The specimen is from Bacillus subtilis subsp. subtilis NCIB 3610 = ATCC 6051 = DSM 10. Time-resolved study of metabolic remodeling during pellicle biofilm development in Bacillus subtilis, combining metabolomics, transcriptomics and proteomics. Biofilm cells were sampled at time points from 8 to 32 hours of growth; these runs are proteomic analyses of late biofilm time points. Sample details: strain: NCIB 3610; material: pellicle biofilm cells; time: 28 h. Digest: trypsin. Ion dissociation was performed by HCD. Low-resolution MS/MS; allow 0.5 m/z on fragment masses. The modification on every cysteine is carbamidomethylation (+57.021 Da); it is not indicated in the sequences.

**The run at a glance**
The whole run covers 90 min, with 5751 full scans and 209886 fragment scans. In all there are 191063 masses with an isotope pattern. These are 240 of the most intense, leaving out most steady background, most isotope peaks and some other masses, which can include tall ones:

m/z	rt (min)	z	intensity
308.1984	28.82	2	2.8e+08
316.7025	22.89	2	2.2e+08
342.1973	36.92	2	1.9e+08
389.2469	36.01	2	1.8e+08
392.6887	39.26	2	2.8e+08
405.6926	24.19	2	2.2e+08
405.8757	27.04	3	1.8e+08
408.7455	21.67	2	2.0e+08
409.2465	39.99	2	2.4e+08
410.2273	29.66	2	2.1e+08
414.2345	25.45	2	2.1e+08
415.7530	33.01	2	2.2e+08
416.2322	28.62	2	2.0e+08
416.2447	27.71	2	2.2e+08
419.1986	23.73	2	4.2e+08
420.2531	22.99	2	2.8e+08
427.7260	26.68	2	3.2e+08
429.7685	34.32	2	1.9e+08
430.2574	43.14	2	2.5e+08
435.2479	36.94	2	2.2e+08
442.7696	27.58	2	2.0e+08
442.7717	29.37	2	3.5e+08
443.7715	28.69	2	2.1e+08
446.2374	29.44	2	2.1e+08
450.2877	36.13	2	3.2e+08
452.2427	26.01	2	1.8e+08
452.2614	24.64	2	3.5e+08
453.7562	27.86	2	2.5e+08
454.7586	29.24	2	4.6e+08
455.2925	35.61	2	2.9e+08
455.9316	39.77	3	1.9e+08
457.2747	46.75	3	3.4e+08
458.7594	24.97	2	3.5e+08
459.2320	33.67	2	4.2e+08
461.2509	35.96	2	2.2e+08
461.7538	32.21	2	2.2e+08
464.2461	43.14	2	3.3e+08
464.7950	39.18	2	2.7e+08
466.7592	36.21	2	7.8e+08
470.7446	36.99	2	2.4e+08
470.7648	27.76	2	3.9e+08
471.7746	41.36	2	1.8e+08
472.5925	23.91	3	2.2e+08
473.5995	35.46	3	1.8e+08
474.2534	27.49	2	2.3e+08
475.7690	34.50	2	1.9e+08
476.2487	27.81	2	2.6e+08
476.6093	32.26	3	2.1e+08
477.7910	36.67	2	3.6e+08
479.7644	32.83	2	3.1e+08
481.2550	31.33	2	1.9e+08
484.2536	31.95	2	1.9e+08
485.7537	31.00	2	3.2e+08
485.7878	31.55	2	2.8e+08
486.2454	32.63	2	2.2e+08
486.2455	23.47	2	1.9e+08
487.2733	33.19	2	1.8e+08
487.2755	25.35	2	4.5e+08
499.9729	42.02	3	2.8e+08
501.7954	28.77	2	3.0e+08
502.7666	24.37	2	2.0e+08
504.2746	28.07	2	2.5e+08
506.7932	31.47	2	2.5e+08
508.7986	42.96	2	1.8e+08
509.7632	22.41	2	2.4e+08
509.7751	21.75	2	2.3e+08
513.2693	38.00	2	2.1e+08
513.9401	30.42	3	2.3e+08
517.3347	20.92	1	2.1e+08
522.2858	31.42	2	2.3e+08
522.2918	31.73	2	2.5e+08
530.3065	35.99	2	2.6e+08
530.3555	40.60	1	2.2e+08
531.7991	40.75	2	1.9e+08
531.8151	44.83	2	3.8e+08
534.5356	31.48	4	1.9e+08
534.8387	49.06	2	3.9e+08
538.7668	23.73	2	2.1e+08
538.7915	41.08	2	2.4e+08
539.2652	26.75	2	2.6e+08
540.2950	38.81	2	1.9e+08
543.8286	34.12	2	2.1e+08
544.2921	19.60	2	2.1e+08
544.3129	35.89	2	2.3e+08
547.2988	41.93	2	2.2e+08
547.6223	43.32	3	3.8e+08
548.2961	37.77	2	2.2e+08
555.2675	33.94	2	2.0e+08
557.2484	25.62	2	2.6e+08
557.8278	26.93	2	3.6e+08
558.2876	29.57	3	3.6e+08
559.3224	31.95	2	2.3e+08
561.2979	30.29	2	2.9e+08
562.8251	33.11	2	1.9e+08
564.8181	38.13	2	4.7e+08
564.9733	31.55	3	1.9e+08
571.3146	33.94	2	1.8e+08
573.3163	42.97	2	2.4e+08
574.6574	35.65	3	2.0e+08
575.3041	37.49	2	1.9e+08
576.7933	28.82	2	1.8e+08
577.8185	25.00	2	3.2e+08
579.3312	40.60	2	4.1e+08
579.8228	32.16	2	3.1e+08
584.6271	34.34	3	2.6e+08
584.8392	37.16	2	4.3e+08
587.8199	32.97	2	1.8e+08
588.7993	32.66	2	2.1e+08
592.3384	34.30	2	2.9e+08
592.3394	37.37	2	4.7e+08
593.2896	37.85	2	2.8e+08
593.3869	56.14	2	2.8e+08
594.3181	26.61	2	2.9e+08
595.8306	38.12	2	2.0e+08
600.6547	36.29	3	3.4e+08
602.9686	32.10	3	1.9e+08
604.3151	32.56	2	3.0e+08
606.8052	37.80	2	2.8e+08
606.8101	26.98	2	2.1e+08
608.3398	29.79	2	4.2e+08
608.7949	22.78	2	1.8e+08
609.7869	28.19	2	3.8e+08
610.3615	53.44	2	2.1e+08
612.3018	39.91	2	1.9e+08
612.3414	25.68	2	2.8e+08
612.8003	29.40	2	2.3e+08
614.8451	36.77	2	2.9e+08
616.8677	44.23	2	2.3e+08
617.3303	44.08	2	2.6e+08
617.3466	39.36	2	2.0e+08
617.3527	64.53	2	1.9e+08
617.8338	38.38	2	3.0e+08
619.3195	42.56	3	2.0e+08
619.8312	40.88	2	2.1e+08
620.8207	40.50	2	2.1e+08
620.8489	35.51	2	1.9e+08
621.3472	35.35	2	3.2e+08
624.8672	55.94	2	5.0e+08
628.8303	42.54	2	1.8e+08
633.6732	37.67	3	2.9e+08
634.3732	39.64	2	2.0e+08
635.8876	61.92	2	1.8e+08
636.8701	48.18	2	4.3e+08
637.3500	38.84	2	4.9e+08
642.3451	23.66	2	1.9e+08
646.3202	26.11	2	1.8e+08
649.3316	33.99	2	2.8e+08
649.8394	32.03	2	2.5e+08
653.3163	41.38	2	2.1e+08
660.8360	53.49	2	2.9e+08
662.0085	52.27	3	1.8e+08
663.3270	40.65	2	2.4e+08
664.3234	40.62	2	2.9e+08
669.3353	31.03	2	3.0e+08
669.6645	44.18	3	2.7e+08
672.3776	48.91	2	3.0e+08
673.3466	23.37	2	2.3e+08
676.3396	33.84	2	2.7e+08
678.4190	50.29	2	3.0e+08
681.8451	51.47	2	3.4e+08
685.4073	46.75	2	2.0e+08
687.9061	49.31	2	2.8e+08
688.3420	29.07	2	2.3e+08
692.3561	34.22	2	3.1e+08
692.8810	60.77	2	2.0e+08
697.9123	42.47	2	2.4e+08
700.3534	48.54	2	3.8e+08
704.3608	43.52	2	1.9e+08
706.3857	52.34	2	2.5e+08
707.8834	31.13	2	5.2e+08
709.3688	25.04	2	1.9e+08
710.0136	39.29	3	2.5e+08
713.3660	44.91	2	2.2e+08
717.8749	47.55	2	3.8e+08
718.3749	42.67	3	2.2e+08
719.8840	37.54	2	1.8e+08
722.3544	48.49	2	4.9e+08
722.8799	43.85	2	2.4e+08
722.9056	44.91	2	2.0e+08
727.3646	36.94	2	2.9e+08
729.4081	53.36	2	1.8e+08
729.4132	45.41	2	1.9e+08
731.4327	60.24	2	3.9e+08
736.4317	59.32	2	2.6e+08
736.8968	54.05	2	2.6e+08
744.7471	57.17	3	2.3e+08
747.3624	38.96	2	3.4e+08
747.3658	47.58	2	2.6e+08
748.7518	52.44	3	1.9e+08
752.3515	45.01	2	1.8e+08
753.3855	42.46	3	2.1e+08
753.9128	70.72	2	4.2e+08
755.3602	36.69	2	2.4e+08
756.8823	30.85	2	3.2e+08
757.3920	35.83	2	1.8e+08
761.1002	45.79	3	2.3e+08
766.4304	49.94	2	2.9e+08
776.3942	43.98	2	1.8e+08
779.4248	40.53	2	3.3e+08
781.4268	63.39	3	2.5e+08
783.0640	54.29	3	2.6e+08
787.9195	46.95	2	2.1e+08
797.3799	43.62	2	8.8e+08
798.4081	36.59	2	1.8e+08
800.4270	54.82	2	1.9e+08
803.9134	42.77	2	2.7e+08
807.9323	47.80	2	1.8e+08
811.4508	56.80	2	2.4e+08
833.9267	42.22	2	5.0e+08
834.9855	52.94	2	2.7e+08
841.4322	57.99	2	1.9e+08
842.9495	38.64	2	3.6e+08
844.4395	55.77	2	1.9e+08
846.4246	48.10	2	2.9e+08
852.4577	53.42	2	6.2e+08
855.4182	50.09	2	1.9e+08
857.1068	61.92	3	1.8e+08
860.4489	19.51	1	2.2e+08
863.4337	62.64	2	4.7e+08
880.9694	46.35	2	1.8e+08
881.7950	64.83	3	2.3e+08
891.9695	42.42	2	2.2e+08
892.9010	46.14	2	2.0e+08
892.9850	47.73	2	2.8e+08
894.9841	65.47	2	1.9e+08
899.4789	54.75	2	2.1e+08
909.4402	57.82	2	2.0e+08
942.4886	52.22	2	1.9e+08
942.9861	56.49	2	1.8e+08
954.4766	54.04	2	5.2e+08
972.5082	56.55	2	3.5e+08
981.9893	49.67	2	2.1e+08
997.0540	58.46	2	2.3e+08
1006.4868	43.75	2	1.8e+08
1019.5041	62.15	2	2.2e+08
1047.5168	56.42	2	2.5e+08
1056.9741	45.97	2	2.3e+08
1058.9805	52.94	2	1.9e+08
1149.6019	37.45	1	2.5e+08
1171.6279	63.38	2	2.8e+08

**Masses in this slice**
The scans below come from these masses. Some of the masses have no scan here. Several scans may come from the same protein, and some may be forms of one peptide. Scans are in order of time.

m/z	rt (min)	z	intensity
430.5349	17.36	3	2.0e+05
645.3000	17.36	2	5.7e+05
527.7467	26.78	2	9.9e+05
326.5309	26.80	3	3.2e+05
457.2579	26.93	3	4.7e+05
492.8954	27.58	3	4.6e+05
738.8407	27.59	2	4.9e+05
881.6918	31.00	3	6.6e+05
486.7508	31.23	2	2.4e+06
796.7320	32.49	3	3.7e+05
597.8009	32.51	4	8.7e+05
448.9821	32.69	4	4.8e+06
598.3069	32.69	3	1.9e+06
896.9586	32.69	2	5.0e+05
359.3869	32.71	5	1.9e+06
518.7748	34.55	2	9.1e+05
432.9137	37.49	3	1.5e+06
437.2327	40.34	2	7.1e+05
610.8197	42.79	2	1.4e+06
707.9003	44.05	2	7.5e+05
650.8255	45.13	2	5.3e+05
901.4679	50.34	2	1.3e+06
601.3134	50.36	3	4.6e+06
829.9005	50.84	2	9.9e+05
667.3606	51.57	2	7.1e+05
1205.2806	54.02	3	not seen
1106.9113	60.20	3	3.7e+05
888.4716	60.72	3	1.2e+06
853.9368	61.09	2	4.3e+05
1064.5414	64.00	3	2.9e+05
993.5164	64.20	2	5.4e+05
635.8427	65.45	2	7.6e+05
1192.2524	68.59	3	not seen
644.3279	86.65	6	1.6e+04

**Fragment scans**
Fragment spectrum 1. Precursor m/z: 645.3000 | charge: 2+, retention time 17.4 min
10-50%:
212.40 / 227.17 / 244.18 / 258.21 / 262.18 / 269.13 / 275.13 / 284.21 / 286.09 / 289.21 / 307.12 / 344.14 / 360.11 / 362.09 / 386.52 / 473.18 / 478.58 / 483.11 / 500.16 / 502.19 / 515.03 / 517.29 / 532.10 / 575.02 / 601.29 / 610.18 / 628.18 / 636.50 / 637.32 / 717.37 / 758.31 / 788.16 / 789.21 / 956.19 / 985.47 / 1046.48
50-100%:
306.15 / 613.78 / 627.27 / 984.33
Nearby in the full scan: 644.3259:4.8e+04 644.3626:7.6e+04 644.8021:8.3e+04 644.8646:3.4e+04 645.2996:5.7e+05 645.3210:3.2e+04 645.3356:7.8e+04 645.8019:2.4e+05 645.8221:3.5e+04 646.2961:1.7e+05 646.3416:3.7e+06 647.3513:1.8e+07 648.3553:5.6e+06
What it could be:
- SREEAANPEMR (99%)
Ions assigned: 227.17 (b_2-NH3); 244.18 (b_2); 306.15 (y_2); 502.19 (b_4); 532.10 (y_4); 627.27 (b_6-NH3); 628.18 (b_6-NH3 isotope); 636.50 (prec-H2O²⁺); 717.37 (y_6); 758.31 (b_7); 788.16 (y_7); 984.33 (b_9); 985.47 (b_9 isotope); 1046.48 (y_9)

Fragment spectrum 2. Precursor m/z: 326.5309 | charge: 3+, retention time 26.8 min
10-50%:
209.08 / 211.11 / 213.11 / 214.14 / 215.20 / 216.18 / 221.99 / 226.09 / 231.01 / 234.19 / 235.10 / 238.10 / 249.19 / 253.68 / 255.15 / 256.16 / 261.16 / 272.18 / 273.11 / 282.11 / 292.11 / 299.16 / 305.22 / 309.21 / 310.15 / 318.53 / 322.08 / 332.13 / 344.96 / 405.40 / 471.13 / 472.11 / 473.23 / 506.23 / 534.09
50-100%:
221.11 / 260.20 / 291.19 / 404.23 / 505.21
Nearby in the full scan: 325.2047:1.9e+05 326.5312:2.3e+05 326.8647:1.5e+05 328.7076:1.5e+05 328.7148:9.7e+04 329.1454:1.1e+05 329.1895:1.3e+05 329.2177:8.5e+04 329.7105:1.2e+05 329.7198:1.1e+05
What it could be:
- AILAHPDIK (90%)
Ions assigned: 253.68 (b_5²⁺); 260.20 (y_2); 305.22 (y_5²⁺); 472.11 (y_4); 473.23 (y_4 isotope)

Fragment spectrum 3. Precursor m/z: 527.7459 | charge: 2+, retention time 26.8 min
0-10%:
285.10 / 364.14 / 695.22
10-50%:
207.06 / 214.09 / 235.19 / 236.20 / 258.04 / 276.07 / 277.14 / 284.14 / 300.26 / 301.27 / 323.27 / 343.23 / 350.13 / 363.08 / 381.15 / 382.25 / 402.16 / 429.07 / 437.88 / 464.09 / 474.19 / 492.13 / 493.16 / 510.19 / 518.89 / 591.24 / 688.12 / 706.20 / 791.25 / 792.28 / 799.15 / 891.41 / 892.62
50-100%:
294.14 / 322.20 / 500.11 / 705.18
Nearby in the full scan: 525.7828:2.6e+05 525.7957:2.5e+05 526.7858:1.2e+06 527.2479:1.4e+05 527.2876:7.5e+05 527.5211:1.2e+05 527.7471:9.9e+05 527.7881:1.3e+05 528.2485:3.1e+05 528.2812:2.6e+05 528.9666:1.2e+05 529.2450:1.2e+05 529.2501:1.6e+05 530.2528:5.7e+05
What it could be:
- YWNVESEK (99%)
Ions assigned: 258.04 (y_2-H2O); 276.07 (y_2); 322.20 (a_2); 350.13 (b_2); 363.08 (y_3); 364.14 (y_3 isotope); 464.09 (b_3); 492.13 (y_4); 493.16 (y_4 isotope); 518.89 (prec-H2O²⁺); 591.24 (y_5); 705.18 (y_6); 706.20 (y_6 isotope); 891.41 (y_7)

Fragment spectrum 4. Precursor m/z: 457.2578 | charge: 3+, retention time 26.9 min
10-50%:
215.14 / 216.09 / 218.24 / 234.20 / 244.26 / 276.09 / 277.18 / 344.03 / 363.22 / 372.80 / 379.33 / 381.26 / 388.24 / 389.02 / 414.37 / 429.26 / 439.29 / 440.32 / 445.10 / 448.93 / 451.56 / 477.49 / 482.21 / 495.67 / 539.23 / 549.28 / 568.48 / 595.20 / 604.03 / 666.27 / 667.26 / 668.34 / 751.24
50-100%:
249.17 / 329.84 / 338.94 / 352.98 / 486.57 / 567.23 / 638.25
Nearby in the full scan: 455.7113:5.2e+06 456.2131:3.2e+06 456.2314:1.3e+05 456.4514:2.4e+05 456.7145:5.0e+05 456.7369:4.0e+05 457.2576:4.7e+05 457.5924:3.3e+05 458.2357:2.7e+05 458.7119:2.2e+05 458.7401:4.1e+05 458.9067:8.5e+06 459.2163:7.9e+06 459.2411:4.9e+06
What it could be:
- EIRPAHALTFSK (99%)
Ions assigned: 215.14 (a_2); 234.20 (y_2); 352.98 (b_6²⁺); 363.22 (y_3-H2O); 379.33 (b_7-H2O²⁺); 381.26 (y_3 or b_3-H2O); 388.24 (b_7²⁺); 414.37 (y_11³⁺); 445.10 (b_8²⁺); 451.56 (prec-H2O³⁺); 482.21 (y_4); 486.57 (y_9²⁺); 495.67 (b_9²⁺); 539.23 (a_5); 549.28 (b_5-H2O); 567.23 (b_5); 595.20 (y_5); 666.27 (y_6)

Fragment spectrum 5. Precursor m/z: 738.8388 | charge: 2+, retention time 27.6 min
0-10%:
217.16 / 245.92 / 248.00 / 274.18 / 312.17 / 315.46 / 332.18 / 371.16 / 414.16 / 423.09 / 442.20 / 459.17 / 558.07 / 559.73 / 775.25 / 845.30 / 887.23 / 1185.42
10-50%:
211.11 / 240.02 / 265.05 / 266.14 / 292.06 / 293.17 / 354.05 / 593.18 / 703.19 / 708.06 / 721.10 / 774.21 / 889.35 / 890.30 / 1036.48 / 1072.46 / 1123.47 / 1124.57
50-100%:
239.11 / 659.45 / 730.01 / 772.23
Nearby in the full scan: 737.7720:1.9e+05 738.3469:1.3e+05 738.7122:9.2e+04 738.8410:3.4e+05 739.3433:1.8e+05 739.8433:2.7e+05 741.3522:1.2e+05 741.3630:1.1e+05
What it could be:
- HTDSFDDTVANVR (99%)
Ions assigned: 211.11 (a_2); 239.11 (b_2); 274.18 (y_2); 354.05 (b_3); 371.16 (y_3-NH3); 423.09 (b_4-H2O); 442.20 (y_4-NH3); 459.17 (y_4); 659.45 (y_6); 703.19 (b_6); 730.01 (prec-H2O²⁺); 774.21 (y_7); 775.25 (y_7 isotope); 889.35 (y_8); 890.30 (y_8 isotope); 1036.48 (y_9); 1123.47 (y_10); 1124.57 (y_10 isotope); 1185.42 (b_11-H2O)

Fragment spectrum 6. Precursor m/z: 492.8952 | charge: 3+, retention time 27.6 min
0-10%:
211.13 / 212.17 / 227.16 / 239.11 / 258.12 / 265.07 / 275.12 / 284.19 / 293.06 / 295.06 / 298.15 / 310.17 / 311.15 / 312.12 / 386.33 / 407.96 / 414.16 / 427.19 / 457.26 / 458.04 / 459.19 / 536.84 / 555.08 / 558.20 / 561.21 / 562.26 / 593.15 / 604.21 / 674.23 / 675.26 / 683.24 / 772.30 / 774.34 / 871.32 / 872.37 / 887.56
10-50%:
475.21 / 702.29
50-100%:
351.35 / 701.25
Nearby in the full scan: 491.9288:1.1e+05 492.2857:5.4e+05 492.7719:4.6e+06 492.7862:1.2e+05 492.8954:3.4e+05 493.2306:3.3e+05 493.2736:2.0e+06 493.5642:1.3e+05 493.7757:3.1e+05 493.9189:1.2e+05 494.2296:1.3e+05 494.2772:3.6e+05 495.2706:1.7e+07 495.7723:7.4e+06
The same neutral mass as scan 5, at another charge and at about the same time. The peaks in common include scan 5's b_2, y_4 and y_7.
What it could be:
- HTDSFDDTVANVR (90%)
Ions assigned: 211.13 (a_2); 239.11 (b_2); 459.19 (y_4); 558.20 (y_5); 774.34 (y_7)

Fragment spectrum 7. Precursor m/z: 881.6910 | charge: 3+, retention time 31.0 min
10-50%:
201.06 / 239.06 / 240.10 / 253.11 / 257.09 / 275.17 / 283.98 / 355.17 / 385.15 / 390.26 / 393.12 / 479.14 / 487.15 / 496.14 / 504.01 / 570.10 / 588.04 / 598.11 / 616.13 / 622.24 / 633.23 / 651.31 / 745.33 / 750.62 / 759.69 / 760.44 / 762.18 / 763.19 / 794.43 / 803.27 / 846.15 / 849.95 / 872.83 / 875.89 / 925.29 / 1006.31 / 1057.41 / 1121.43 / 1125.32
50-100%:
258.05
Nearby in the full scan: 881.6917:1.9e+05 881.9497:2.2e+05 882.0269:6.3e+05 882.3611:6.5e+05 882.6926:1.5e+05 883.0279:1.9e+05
What it could be:
- EAYDHFMENEHDSIYEENDQK (99%)
Ions assigned: 201.06 (b_2); 240.10 (b_4²⁺); 257.09 (y_2-H2O); 258.05 (y_2-NH3); 275.17 (y_2); 479.14 (b_4); 487.15 (y_4-NH3); 504.01 (y_4); 598.11 (b_5-H2O); 616.13 (b_5); 633.23 (y_5); 759.69 (b_12²⁺); 762.18 (y_6); 763.19 (b_6); 794.43 (b_13-H2O²⁺); 803.27 (b_13²⁺); 925.29 (y_7); 1125.32 (y_9)

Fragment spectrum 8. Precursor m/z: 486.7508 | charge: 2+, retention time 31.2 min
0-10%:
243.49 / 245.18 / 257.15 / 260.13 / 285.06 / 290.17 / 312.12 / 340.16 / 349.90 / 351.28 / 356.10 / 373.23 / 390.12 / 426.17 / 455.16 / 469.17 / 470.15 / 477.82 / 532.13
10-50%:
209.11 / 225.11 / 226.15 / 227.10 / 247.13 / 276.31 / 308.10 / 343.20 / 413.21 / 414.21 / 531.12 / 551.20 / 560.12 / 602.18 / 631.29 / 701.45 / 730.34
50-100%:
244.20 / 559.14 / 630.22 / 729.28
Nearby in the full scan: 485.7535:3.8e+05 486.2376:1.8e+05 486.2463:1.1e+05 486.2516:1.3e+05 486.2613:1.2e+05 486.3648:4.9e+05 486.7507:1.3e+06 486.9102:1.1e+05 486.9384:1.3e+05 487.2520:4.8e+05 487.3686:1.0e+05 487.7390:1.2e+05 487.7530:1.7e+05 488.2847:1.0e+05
What it could be:
- (-17.03)-QYFHAVPK (99%)
Ions assigned: 226.15 (y_2-H2O); 244.20 (y_2); 247.13 (a_2); 257.15 (b_2-H2O); 276.31 (y_5²⁺); 343.20 (y_3); 349.90 (y_6²⁺); 414.21 (y_4); 477.82 (prec-H2O²⁺); 551.20 (y_5); 559.14 (b_4); 560.12 (b_4 isotope); 602.18 (a_5); 630.22 (b_5); 631.29 (b_5 isotope); 729.28 (b_6); 730.34 (b_6 isotope)

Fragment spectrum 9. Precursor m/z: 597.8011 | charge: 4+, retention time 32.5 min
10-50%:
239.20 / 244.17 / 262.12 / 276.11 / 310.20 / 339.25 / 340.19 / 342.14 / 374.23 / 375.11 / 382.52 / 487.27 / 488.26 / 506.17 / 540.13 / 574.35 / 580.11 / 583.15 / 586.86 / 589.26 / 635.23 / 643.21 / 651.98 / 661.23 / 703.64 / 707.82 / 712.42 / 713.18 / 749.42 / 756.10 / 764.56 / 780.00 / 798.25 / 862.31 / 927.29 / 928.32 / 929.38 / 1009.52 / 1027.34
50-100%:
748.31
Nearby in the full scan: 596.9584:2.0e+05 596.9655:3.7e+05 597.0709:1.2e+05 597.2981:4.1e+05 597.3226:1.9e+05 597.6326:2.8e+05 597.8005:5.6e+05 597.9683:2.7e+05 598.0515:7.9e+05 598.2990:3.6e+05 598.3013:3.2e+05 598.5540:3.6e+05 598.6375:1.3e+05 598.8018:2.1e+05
What it could be:
- THADDYKPEDLQNISSSIAKR (99%)
Ions assigned: 239.20 (b_2); 244.17 (y_4²⁺); 310.20 (b_3); 374.23 (y_3); 487.27 (y_4); 540.13 (b_5); 574.35 (y_5); 586.86 (b_10²⁺); 643.21 (b_11²⁺ or y_6-H2O); 661.23 (y_6); 748.31 (y_7); 749.42 (y_7 isotope); 764.56 (b_13²⁺); 928.32 (b_8); 929.38 (b_8 isotope)

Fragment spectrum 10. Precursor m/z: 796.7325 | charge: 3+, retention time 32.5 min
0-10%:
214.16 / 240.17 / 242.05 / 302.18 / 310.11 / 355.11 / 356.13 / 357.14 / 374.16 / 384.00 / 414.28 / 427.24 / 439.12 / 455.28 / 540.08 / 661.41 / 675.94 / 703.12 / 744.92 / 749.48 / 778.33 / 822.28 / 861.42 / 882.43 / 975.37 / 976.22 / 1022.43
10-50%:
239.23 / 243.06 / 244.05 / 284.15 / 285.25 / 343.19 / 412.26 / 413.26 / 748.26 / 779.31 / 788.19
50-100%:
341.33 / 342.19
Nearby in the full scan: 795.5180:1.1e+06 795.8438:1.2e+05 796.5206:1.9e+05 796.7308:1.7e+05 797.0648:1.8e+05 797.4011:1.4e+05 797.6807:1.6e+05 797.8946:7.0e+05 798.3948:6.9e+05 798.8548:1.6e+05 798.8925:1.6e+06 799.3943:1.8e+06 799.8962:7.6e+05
The same neutral mass as scan 9, at another charge and at about the same time. Recurring here: scan 9's b_2, b_3, b_5, y_3, y_6 and y_7.
What it could be:
- THADDYKPEDLQNISSSIAKR (99%)
Ions assigned: 239.23 (b_2); 310.11 (b_3); 357.14 (y_3-NH3); 374.16 (y_3); 540.08 (b_5); 661.41 (y_6); 703.12 (b_6); 748.26 (y_7); 779.31 (y_14²⁺); 861.42 (y_8); 975.37 (y_9)

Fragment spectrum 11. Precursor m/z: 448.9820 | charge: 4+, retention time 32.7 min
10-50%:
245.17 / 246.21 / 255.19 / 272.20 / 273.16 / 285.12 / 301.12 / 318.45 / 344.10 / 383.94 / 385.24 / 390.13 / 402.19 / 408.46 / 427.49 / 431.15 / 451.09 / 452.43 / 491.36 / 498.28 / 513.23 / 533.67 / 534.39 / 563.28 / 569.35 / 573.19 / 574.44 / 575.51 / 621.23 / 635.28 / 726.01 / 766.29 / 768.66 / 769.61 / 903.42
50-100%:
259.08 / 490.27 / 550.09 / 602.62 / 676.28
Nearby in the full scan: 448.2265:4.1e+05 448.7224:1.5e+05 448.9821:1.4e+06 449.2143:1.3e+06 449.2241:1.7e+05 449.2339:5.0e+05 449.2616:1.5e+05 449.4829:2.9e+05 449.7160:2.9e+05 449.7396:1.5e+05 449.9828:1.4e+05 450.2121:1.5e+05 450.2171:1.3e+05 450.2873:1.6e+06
What it could be:
- AGQSVFHYHMHIIPR (99%)
Ions assigned: 272.20 (y_2); 344.10 (b_4); 383.94 (y_6²⁺); 385.24 (y_3); 451.09 (y_10³⁺); 452.43 (y_7²⁺); 498.28 (y_4); 513.23 (y_12³⁺); 533.67 (y_8²⁺); 573.19 (b_6-NH3); 602.62 (y_9²⁺); 635.28 (y_5); 676.28 (y_10²⁺); 766.29 (y_6); 903.42 (y_7)

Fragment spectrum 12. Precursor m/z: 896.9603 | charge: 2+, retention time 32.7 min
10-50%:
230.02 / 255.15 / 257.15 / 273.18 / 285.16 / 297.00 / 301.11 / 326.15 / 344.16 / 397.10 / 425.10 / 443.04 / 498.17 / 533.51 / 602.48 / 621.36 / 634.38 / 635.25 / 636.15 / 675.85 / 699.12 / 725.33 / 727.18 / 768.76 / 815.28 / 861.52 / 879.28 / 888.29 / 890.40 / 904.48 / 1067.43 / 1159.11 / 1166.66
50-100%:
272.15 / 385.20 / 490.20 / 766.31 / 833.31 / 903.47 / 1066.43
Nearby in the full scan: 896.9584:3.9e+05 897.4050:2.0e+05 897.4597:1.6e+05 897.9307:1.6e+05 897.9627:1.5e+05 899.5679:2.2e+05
Same neutral mass as scan 11, in a different charge state and at about the same time. Recurring here: that scan's y_2, y_3, y_4, y_5, y_6, y_7, y_9²⁺ and y_10²⁺.
What it could be:
- AGQSVFHYHMHIIPR (99%)
Ions assigned: 255.15 (y_2-NH3); 257.15 (b_3); 272.15 (y_2); 326.15 (b_4-H2O); 344.16 (b_4); 385.20 (y_3); 425.10 (b_5-H2O); 443.04 (b_5); 498.17 (y_4); 602.48 (y_9²⁺); 635.25 (y_5); 636.15 (y_5 isotope); 675.85 (y_10²⁺); 725.33 (y_11²⁺); 727.18 (b_7); 766.31 (y_6); 768.76 (y_12²⁺); 833.31 (y_13²⁺); 861.52 (y_14²⁺); 890.40 (b_8); 903.47 (y_7); 904.48 (y_7 isotope); 1066.43 (y_8); 1067.43 (y_8 isotope)

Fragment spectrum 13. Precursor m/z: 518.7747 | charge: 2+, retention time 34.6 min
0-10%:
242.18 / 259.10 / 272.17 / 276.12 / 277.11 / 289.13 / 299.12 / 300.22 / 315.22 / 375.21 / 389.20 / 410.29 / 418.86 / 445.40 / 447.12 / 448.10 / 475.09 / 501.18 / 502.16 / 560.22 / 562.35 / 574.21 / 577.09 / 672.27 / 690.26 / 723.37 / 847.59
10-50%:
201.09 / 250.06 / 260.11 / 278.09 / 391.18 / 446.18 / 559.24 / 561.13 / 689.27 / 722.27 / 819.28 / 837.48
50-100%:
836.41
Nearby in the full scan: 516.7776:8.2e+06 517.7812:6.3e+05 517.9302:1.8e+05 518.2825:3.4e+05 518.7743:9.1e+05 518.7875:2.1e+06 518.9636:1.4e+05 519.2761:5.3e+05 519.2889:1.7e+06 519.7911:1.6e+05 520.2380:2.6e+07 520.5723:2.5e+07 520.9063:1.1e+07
What it could be:
- SLFQDAVTR (99%)
Ions assigned: 201.09 (b_2); 259.10 (y_2-NH3); 276.12 (y_2); 375.21 (y_3); 446.18 (y_4); 447.12 (y_4 isotope); 561.13 (y_5); 574.21 (b_5-NH3); 672.27 (y_6-NH3); 689.27 (y_6); 690.26 (y_6 isotope); 819.28 (y_7-NH3); 836.41 (y_7); 837.48 (y_7 isotope)

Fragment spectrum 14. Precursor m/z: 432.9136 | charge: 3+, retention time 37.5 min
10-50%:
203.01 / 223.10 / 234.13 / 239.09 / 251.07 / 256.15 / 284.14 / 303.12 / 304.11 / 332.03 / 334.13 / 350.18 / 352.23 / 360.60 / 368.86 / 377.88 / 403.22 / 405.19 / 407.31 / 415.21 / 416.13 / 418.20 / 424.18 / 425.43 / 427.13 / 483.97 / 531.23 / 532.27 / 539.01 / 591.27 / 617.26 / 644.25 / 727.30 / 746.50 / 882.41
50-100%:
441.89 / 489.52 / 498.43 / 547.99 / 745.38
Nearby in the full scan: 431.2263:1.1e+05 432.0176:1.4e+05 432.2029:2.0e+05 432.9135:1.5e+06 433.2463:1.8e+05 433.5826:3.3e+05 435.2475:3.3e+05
What it could be:
- DSVLHTLLDRK (99%)
Ions assigned: 203.01 (b_2); 284.14 (b_3-H2O); 303.12 (y_2); 415.21 (b_4); 418.20 (y_3); 427.13 (prec-H2O³⁺); 441.89 (y_7²⁺); 498.43 (y_8²⁺); 531.23 (y_4); 532.27 (y_4 isotope); 547.99 (y_9²⁺); 591.27 (y_10²⁺); 644.25 (y_5); 745.38 (y_6); 746.50 (y_6 isotope); 882.41 (y_7)

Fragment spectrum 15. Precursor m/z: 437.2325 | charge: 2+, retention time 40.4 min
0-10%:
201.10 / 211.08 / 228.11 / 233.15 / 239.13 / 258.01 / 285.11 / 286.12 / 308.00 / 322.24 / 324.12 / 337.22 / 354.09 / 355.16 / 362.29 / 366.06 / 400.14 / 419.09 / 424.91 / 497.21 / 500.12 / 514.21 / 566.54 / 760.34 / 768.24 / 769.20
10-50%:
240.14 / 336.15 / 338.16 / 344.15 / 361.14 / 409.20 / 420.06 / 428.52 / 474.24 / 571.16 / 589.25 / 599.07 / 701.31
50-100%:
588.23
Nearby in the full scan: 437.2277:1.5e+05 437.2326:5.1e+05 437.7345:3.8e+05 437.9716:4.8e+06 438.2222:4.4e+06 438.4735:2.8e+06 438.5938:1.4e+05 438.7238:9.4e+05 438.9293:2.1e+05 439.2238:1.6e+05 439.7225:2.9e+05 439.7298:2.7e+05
What it could be:
- DGLNIWR (98%)
Ions assigned: 258.01 (a_3); 286.12 (b_3); 344.15 (y_2-NH3); 361.14 (y_2); 362.29 (y_2 isotope); 400.14 (b_4); 474.24 (y_3); 571.16 (y_4-NH3); 588.23 (y_4); 589.25 (y_4 isotope); 701.31 (y_5)

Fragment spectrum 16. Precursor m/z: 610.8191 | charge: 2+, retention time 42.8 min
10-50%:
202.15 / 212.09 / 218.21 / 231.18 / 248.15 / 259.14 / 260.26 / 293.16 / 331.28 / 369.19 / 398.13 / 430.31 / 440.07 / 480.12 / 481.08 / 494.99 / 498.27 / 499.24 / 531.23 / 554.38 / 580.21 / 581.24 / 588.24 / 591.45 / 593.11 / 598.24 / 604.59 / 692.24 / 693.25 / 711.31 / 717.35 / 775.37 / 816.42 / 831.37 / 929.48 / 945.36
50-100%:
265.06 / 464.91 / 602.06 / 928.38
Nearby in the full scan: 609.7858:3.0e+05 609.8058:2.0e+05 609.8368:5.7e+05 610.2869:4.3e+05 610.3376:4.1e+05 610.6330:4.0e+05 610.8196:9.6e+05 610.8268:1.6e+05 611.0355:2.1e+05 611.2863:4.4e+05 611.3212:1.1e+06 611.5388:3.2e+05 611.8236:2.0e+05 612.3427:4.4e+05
What it could be:
- YEPNWTVLKA (99%)
Ions assigned: 218.21 (y_2); 265.06 (a_2); 293.16 (b_2); 331.28 (y_3); 430.31 (y_4); 464.91 (y_8²⁺); 531.23 (y_5); 602.06 (prec-H2O²⁺); 717.35 (y_6); 831.37 (y_7); 928.38 (y_8); 929.48 (y_8 isotope)

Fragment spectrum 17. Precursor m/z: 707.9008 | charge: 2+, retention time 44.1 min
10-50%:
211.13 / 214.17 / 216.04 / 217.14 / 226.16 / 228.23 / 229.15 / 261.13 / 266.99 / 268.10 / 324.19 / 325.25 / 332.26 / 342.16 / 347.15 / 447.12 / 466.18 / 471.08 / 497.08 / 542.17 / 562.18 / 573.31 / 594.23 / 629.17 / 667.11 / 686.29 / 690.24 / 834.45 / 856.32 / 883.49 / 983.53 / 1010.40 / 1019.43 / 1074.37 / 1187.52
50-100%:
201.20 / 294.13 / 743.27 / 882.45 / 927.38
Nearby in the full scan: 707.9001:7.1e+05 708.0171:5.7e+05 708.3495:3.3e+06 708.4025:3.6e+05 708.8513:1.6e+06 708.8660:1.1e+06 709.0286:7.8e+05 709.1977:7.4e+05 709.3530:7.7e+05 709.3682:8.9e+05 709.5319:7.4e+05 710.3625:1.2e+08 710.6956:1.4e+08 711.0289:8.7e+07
What it could be:
- TDSQTPVILLTAR (99%)
Ions assigned: 217.14 (b_2); 347.15 (y_3); 573.31 (y_5); 686.29 (y_6); 882.45 (y_8); 883.49 (y_8 isotope); 983.53 (y_9)

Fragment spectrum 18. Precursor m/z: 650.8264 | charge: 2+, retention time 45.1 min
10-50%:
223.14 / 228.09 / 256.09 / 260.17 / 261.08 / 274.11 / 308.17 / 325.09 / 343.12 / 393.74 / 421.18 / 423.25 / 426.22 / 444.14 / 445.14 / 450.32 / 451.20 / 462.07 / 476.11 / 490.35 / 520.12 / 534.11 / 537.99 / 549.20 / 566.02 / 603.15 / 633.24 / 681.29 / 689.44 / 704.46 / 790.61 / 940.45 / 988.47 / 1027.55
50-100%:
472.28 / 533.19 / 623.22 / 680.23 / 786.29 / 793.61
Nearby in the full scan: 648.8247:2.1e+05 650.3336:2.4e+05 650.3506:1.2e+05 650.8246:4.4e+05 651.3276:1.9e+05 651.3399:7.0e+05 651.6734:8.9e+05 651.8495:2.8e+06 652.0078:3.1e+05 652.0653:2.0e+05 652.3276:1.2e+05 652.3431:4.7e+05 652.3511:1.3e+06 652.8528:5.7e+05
What it could be:
- EGSSFLFGSEIK (99%)
Ions assigned: 256.09 (b_3-H2O); 260.17 (y_2); 274.11 (b_3); 343.12 (b_4-H2O); 476.11 (y_4); 490.35 (b_5-H2O); 533.19 (y_5); 603.15 (b_6-H2O); 680.23 (y_6); 681.29 (y_6 isotope); 793.61 (y_7); 940.45 (y_8); 1027.55 (y_9)

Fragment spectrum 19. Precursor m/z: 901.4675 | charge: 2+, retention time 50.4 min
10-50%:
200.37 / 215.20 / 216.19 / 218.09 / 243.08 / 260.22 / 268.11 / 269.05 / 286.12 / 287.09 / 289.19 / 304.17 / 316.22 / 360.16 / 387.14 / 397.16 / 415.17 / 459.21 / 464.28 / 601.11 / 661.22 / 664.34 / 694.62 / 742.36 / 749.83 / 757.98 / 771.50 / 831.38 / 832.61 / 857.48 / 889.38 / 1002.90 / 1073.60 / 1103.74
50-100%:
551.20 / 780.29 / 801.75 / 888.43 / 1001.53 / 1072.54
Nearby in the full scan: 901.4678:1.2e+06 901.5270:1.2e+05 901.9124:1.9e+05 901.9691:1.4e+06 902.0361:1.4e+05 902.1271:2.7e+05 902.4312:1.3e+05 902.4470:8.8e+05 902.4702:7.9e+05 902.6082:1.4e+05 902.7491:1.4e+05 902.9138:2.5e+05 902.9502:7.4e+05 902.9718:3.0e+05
What it could be:
- AQSQWEALSHISGFIK (99%)
Ions assigned: 243.08 (y_2-NH3); 260.22 (y_2); 269.05 (b_3-H2O); 287.09 (b_3); 387.14 (a_4); 397.16 (b_4-H2O); 415.17 (b_4); 464.28 (y_4); 551.20 (y_5); 601.11 (b_5 or y_11²⁺); 664.34 (y_6); 694.62 (y_12²⁺); 801.75 (y_14²⁺); 888.43 (y_8); 889.38 (y_8 isotope); 1001.53 (y_9); 1072.54 (y_10); 1073.60 (y_10 isotope)

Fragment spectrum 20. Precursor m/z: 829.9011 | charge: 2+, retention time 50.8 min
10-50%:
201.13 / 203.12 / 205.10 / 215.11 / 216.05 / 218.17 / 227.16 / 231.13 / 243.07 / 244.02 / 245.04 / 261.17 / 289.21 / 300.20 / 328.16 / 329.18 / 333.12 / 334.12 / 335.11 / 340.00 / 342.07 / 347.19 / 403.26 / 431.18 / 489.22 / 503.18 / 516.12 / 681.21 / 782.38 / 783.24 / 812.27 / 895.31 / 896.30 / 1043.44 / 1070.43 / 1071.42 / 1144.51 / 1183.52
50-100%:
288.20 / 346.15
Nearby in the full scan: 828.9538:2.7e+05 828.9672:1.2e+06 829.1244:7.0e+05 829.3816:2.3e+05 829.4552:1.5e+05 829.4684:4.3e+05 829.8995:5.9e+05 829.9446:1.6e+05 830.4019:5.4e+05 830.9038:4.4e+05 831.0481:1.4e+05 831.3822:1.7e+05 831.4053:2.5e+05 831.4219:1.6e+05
What it could be:
- TEDIGTFLTYDDLR (99%)
Ions assigned: 203.12 (a_2); 231.13 (b_2); 288.20 (y_2); 328.16 (b_3-H2O); 346.15 (b_3); 403.26 (y_3); 431.18 (a_4); 516.12 (b_5); 681.21 (y_5); 782.38 (y_6); 783.24 (y_6 isotope); 1183.52 (y_10-NH3)

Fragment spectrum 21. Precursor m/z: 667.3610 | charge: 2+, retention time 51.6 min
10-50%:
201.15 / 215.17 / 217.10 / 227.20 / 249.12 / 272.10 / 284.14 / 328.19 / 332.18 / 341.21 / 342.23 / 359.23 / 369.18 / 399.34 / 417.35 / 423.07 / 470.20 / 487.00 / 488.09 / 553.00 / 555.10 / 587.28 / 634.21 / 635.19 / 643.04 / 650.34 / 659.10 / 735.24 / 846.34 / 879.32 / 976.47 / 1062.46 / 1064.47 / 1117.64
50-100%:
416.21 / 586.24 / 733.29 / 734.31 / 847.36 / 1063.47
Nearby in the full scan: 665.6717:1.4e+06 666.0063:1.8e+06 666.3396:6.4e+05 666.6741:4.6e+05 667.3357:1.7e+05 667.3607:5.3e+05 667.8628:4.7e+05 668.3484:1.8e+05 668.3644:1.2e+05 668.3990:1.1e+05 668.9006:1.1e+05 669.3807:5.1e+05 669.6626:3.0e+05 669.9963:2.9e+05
What it could be:
- TGLSEIFGLGPSR (99%)
Ions assigned: 272.10 (b_3); 359.23 (y_3 or b_4); 416.21 (y_4); 470.20 (b_5-H2O); 586.24 (y_6); 659.10 (prec-NH3²⁺); 733.29 (y_7); 846.34 (y_8); 1062.46 (y_10)

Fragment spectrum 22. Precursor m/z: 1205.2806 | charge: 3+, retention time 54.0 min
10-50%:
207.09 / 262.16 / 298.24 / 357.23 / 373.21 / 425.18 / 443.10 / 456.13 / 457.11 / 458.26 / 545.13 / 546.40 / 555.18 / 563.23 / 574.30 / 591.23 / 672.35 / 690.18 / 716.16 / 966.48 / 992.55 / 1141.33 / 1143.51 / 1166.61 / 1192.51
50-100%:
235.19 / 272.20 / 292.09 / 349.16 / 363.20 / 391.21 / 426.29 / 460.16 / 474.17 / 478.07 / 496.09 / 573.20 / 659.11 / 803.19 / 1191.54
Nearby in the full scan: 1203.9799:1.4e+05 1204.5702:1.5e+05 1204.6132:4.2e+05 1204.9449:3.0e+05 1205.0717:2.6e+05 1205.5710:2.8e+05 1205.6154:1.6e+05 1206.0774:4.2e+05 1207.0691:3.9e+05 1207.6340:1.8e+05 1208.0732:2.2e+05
What it could be: no reliable match

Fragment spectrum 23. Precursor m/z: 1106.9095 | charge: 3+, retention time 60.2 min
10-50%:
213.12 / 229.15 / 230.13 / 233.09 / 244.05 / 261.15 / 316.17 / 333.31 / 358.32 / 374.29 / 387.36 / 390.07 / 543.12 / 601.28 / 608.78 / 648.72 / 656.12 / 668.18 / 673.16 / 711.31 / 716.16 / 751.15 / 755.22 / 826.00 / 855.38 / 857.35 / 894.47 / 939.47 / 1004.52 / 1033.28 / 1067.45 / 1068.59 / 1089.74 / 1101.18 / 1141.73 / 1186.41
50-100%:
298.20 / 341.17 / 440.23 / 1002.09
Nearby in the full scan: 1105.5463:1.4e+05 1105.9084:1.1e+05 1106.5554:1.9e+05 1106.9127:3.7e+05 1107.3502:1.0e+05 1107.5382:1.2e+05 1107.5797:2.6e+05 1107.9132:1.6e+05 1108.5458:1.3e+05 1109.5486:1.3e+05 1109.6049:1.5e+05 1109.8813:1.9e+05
What it could be:
- DSIPDKVTGLDIGANDYVTKPFEIEELLAR (90%)
Ions assigned: 229.15 (y_2-NH3); 316.17 (b_3); 341.17 (y_3-H2O); 601.28 (y_5); 656.12 (b_6); 673.16 (y_11²⁺); 755.22 (b_7); 1002.09 (y_27³⁺); 1004.52 (y_17²⁺); 1033.28 (y_18²⁺); 1068.59 (y_29³⁺); 1089.74 (y_19²⁺); 1141.73 (b_11)

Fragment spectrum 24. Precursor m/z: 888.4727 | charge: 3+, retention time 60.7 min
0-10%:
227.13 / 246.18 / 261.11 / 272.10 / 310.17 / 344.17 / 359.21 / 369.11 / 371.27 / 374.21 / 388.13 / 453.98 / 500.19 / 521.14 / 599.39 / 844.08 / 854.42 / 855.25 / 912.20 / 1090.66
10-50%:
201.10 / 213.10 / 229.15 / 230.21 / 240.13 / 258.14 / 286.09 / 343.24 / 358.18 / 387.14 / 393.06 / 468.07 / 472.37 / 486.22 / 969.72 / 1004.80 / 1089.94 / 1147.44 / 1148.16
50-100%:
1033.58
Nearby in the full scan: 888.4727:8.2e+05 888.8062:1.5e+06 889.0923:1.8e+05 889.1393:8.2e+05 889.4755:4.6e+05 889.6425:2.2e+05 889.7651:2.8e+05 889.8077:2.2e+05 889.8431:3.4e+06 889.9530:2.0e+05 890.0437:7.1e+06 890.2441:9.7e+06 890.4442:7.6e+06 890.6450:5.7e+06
Compared with scan 23, the neutral mass is about 655.31 Da lighter. The peaks in common include scan 23's y_17²⁺ and y_19²⁺. Shifted by that mass: that scan's b_11 to 486.22 (b_5 here).
What it could be:
- VTGLDIGANDYVTKPFEIEELLAR (90%)
Ions assigned: 201.10 (b_2); 229.15 (y_2-NH3); 230.21 (a_3); 240.13 (b_3-H2O); 246.18 (y_2); 258.14 (b_3); 343.24 (a_4); 359.21 (y_3); 371.27 (b_4); 472.37 (y_4); 486.22 (b_5); 599.39 (b_6); 854.42 (y_14²⁺); 912.20 (y_15²⁺); 1004.80 (y_17²⁺); 1089.94 (y_19²⁺); 1147.44 (y_20²⁺)

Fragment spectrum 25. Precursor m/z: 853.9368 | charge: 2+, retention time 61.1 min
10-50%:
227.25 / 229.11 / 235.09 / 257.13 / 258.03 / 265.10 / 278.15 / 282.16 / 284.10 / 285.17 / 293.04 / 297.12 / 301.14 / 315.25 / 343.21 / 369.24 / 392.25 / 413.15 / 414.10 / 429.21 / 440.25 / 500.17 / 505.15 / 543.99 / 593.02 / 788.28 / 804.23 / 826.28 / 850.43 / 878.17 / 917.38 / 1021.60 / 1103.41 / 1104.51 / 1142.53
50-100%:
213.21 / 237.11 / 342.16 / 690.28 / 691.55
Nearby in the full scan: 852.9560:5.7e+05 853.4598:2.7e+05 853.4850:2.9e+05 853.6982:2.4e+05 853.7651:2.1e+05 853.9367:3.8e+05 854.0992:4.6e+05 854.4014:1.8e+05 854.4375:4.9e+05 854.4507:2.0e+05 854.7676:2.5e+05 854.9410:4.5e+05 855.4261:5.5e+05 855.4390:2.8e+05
What it could be:
- LVEYVWNIPWEMK (99%)
Ions assigned: 213.21 (b_2); 278.15 (y_2); 342.16 (b_3); 505.15 (b_4); 593.02 (y_4 or y_9-H2O²⁺); 690.28 (y_5); 917.38 (y_7); 1103.41 (y_8)

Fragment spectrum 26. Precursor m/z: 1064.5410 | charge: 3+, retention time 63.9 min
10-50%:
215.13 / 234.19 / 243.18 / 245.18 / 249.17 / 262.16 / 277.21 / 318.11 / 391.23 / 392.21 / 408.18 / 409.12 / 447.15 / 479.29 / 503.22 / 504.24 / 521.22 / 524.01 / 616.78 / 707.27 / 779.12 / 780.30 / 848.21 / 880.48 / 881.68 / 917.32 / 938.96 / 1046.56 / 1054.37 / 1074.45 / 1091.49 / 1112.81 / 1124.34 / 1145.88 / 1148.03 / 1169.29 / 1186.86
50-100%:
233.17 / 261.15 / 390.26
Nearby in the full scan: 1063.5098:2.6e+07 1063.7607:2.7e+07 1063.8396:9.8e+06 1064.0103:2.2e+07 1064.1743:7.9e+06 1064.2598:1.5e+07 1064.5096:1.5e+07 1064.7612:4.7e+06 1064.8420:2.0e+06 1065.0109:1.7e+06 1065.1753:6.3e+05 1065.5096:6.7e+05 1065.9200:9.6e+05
What it could be: unassigned

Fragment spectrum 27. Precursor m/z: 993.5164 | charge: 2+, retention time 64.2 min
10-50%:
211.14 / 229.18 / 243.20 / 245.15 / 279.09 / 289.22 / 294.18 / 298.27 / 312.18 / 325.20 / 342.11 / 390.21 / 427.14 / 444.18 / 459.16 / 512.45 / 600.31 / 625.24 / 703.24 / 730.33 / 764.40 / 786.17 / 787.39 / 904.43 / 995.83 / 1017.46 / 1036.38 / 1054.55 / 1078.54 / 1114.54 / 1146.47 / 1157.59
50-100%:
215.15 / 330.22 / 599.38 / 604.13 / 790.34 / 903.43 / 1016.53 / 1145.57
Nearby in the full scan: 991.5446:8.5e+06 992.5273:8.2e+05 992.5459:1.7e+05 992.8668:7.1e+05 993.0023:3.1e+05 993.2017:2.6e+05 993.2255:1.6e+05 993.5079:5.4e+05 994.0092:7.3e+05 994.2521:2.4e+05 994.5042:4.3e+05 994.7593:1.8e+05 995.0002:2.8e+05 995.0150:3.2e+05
What it could be:
- TIDEPLTAEIISVWENR (99%)
Ions assigned: 215.15 (b_2); 289.22 (y_2); 312.18 (b_3-H2O); 330.22 (b_3); 459.16 (b_4); 604.13 (y_4); 703.24 (y_5); 764.40 (y_13²⁺); 790.34 (y_6); 903.43 (y_7); 904.43 (y_7 isotope); 1016.53 (y_8); 1017.46 (y_8 isotope); 1145.57 (y_9); 1146.47 (y_9 isotope)

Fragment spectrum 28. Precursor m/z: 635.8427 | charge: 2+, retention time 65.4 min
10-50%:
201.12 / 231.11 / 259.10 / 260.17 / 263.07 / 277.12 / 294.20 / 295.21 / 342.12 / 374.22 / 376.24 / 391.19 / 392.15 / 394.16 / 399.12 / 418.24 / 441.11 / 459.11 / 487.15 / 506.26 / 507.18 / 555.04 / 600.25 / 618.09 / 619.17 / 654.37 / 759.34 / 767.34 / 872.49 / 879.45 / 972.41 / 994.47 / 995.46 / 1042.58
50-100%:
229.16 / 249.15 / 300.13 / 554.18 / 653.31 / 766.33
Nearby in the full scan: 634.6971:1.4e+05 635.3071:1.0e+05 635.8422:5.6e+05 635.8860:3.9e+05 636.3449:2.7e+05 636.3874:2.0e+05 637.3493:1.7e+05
What it could be:
- EFDLLVYMLK (99%)
Ions assigned: 249.15 (a_2); 259.10 (b_2-H2O); 260.17 (y_2); 277.12 (b_2); 391.19 (y_3); 487.15 (b_4-H2O); 554.18 (y_4); 555.04 (y_4 isotope); 600.25 (b_5-H2O); 653.31 (y_5); 654.37 (y_5 isotope); 766.33 (y_6); 767.34 (y_6 isotope); 879.45 (y_7); 994.47 (y_8); 995.46 (y_8 isotope)

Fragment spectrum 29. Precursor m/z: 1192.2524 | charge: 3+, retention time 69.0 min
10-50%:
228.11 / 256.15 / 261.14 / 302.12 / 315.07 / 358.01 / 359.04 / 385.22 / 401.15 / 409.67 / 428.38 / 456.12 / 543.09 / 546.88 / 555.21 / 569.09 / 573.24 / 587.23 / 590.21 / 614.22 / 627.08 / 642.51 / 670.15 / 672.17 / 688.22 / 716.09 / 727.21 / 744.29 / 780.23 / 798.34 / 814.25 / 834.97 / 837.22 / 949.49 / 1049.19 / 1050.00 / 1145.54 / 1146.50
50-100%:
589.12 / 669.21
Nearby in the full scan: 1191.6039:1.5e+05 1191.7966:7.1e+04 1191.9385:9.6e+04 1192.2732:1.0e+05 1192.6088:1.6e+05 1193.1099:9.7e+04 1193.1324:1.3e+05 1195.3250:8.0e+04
What it could be: no reliable match

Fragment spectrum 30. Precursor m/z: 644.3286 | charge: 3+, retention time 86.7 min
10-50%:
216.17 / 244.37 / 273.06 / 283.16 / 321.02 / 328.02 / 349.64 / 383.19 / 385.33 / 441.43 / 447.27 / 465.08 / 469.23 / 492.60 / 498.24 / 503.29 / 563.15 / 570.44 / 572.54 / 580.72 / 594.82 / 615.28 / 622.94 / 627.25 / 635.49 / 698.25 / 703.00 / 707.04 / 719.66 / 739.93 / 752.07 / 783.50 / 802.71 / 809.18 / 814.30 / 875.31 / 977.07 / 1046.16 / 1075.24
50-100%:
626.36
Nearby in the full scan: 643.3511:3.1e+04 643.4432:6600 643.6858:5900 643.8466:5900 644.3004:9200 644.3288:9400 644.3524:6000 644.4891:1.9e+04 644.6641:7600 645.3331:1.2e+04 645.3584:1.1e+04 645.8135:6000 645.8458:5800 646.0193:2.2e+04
What it could be: unidentified

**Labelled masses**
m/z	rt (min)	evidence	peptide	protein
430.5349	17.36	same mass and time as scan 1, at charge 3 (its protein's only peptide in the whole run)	SREEAANPEMR	yuzA (rests on one peptide)
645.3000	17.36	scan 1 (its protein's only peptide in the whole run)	SREEAANPEMR	yuzA (rests on one peptide)
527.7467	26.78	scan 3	YWNVESEK	asnO
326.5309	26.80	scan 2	AILAHPDIK	asnO
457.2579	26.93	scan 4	EIRPAHALTFSK	asnO
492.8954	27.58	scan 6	HTDSFDDTVANVR	asnO
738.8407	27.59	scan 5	HTDSFDDTVANVR	asnO
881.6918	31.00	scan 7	EAYDHFMENEHDSIYEENDQK	ydbC
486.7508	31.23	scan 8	(-17.03)-QYFHAVPK	hit
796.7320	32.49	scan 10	THADDYKPEDLQNISSSIAKR	hit
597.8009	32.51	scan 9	THADDYKPEDLQNISSSIAKR	hit
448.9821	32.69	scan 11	AGQSVFHYHMHIIPR	hit
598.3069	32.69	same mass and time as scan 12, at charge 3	AGQSVFHYHMHIIPR	hit
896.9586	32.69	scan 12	AGQSVFHYHMHIIPR	hit
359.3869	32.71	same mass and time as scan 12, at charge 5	AGQSVFHYHMHIIPR	hit
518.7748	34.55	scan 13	SLFQDAVTR	asnO
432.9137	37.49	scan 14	DSVLHTLLDRK	asnO
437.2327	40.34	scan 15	DGLNIWR	asnO
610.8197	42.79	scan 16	YEPNWTVLKA	ydbC
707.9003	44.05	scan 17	TDSQTPVILLTAR	ykoG
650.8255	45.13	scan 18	EGSSFLFGSEIK	asnO
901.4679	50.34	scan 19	AQSQWEALSHISGFIK	ydbC
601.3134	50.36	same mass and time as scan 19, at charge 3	AQSQWEALSHISGFIK	ydbC
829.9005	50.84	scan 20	TEDIGTFLTYDDLR	ykoG
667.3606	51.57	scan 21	TGLSEIFGLGPSR	asnO
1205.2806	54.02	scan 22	unknown	-
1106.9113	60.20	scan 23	DSIPDKVTGLDIGANDYVTKPFEIEELLAR	ykoG
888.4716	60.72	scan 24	VTGLDIGANDYVTKPFEIEELLAR	ykoG
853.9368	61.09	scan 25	LVEYVWNIPWEMK	asnO
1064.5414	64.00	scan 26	unknown	-
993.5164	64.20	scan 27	TIDEPLTAEIISVWENR	ydbC
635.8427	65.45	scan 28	EFDLLVYMLK	ykoG
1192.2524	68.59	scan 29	unknown	-
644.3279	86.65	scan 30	unknown	-

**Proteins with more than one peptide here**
- Scans 2, 3, 4, 5, 6, 13, 14, 15, 18, 21 and 25: 10 peptides of Asparagine synthetase [glutamine-hydrolyzing] 3 (asnO, O05272). These scans cover residues 154-174, 180-192, 204-252, 490-502 and 556-566 of its 614 residues.
- Scans 7, 16, 19 and 27: 4 peptides of Uncharacterized protein YdbC (ydbC, P96598). These scans cover residues 21-36, 44-81 and 110-119 of its 119 residues.
- Scans 8, 9, 10, 11 and 12: 3 peptides of Protein hit (hit, O07513). These scans cover residues 63-70, 94-108 and 121-141 of its 145 residues.
- Scans 17, 20, 23, 24 and 28: 5 peptides of Uncharacterized transcriptional regulatory protein YkoG (ykoG, O34903). These scans cover residues 72-114, 126-139 and 160-169 of its 228 residues.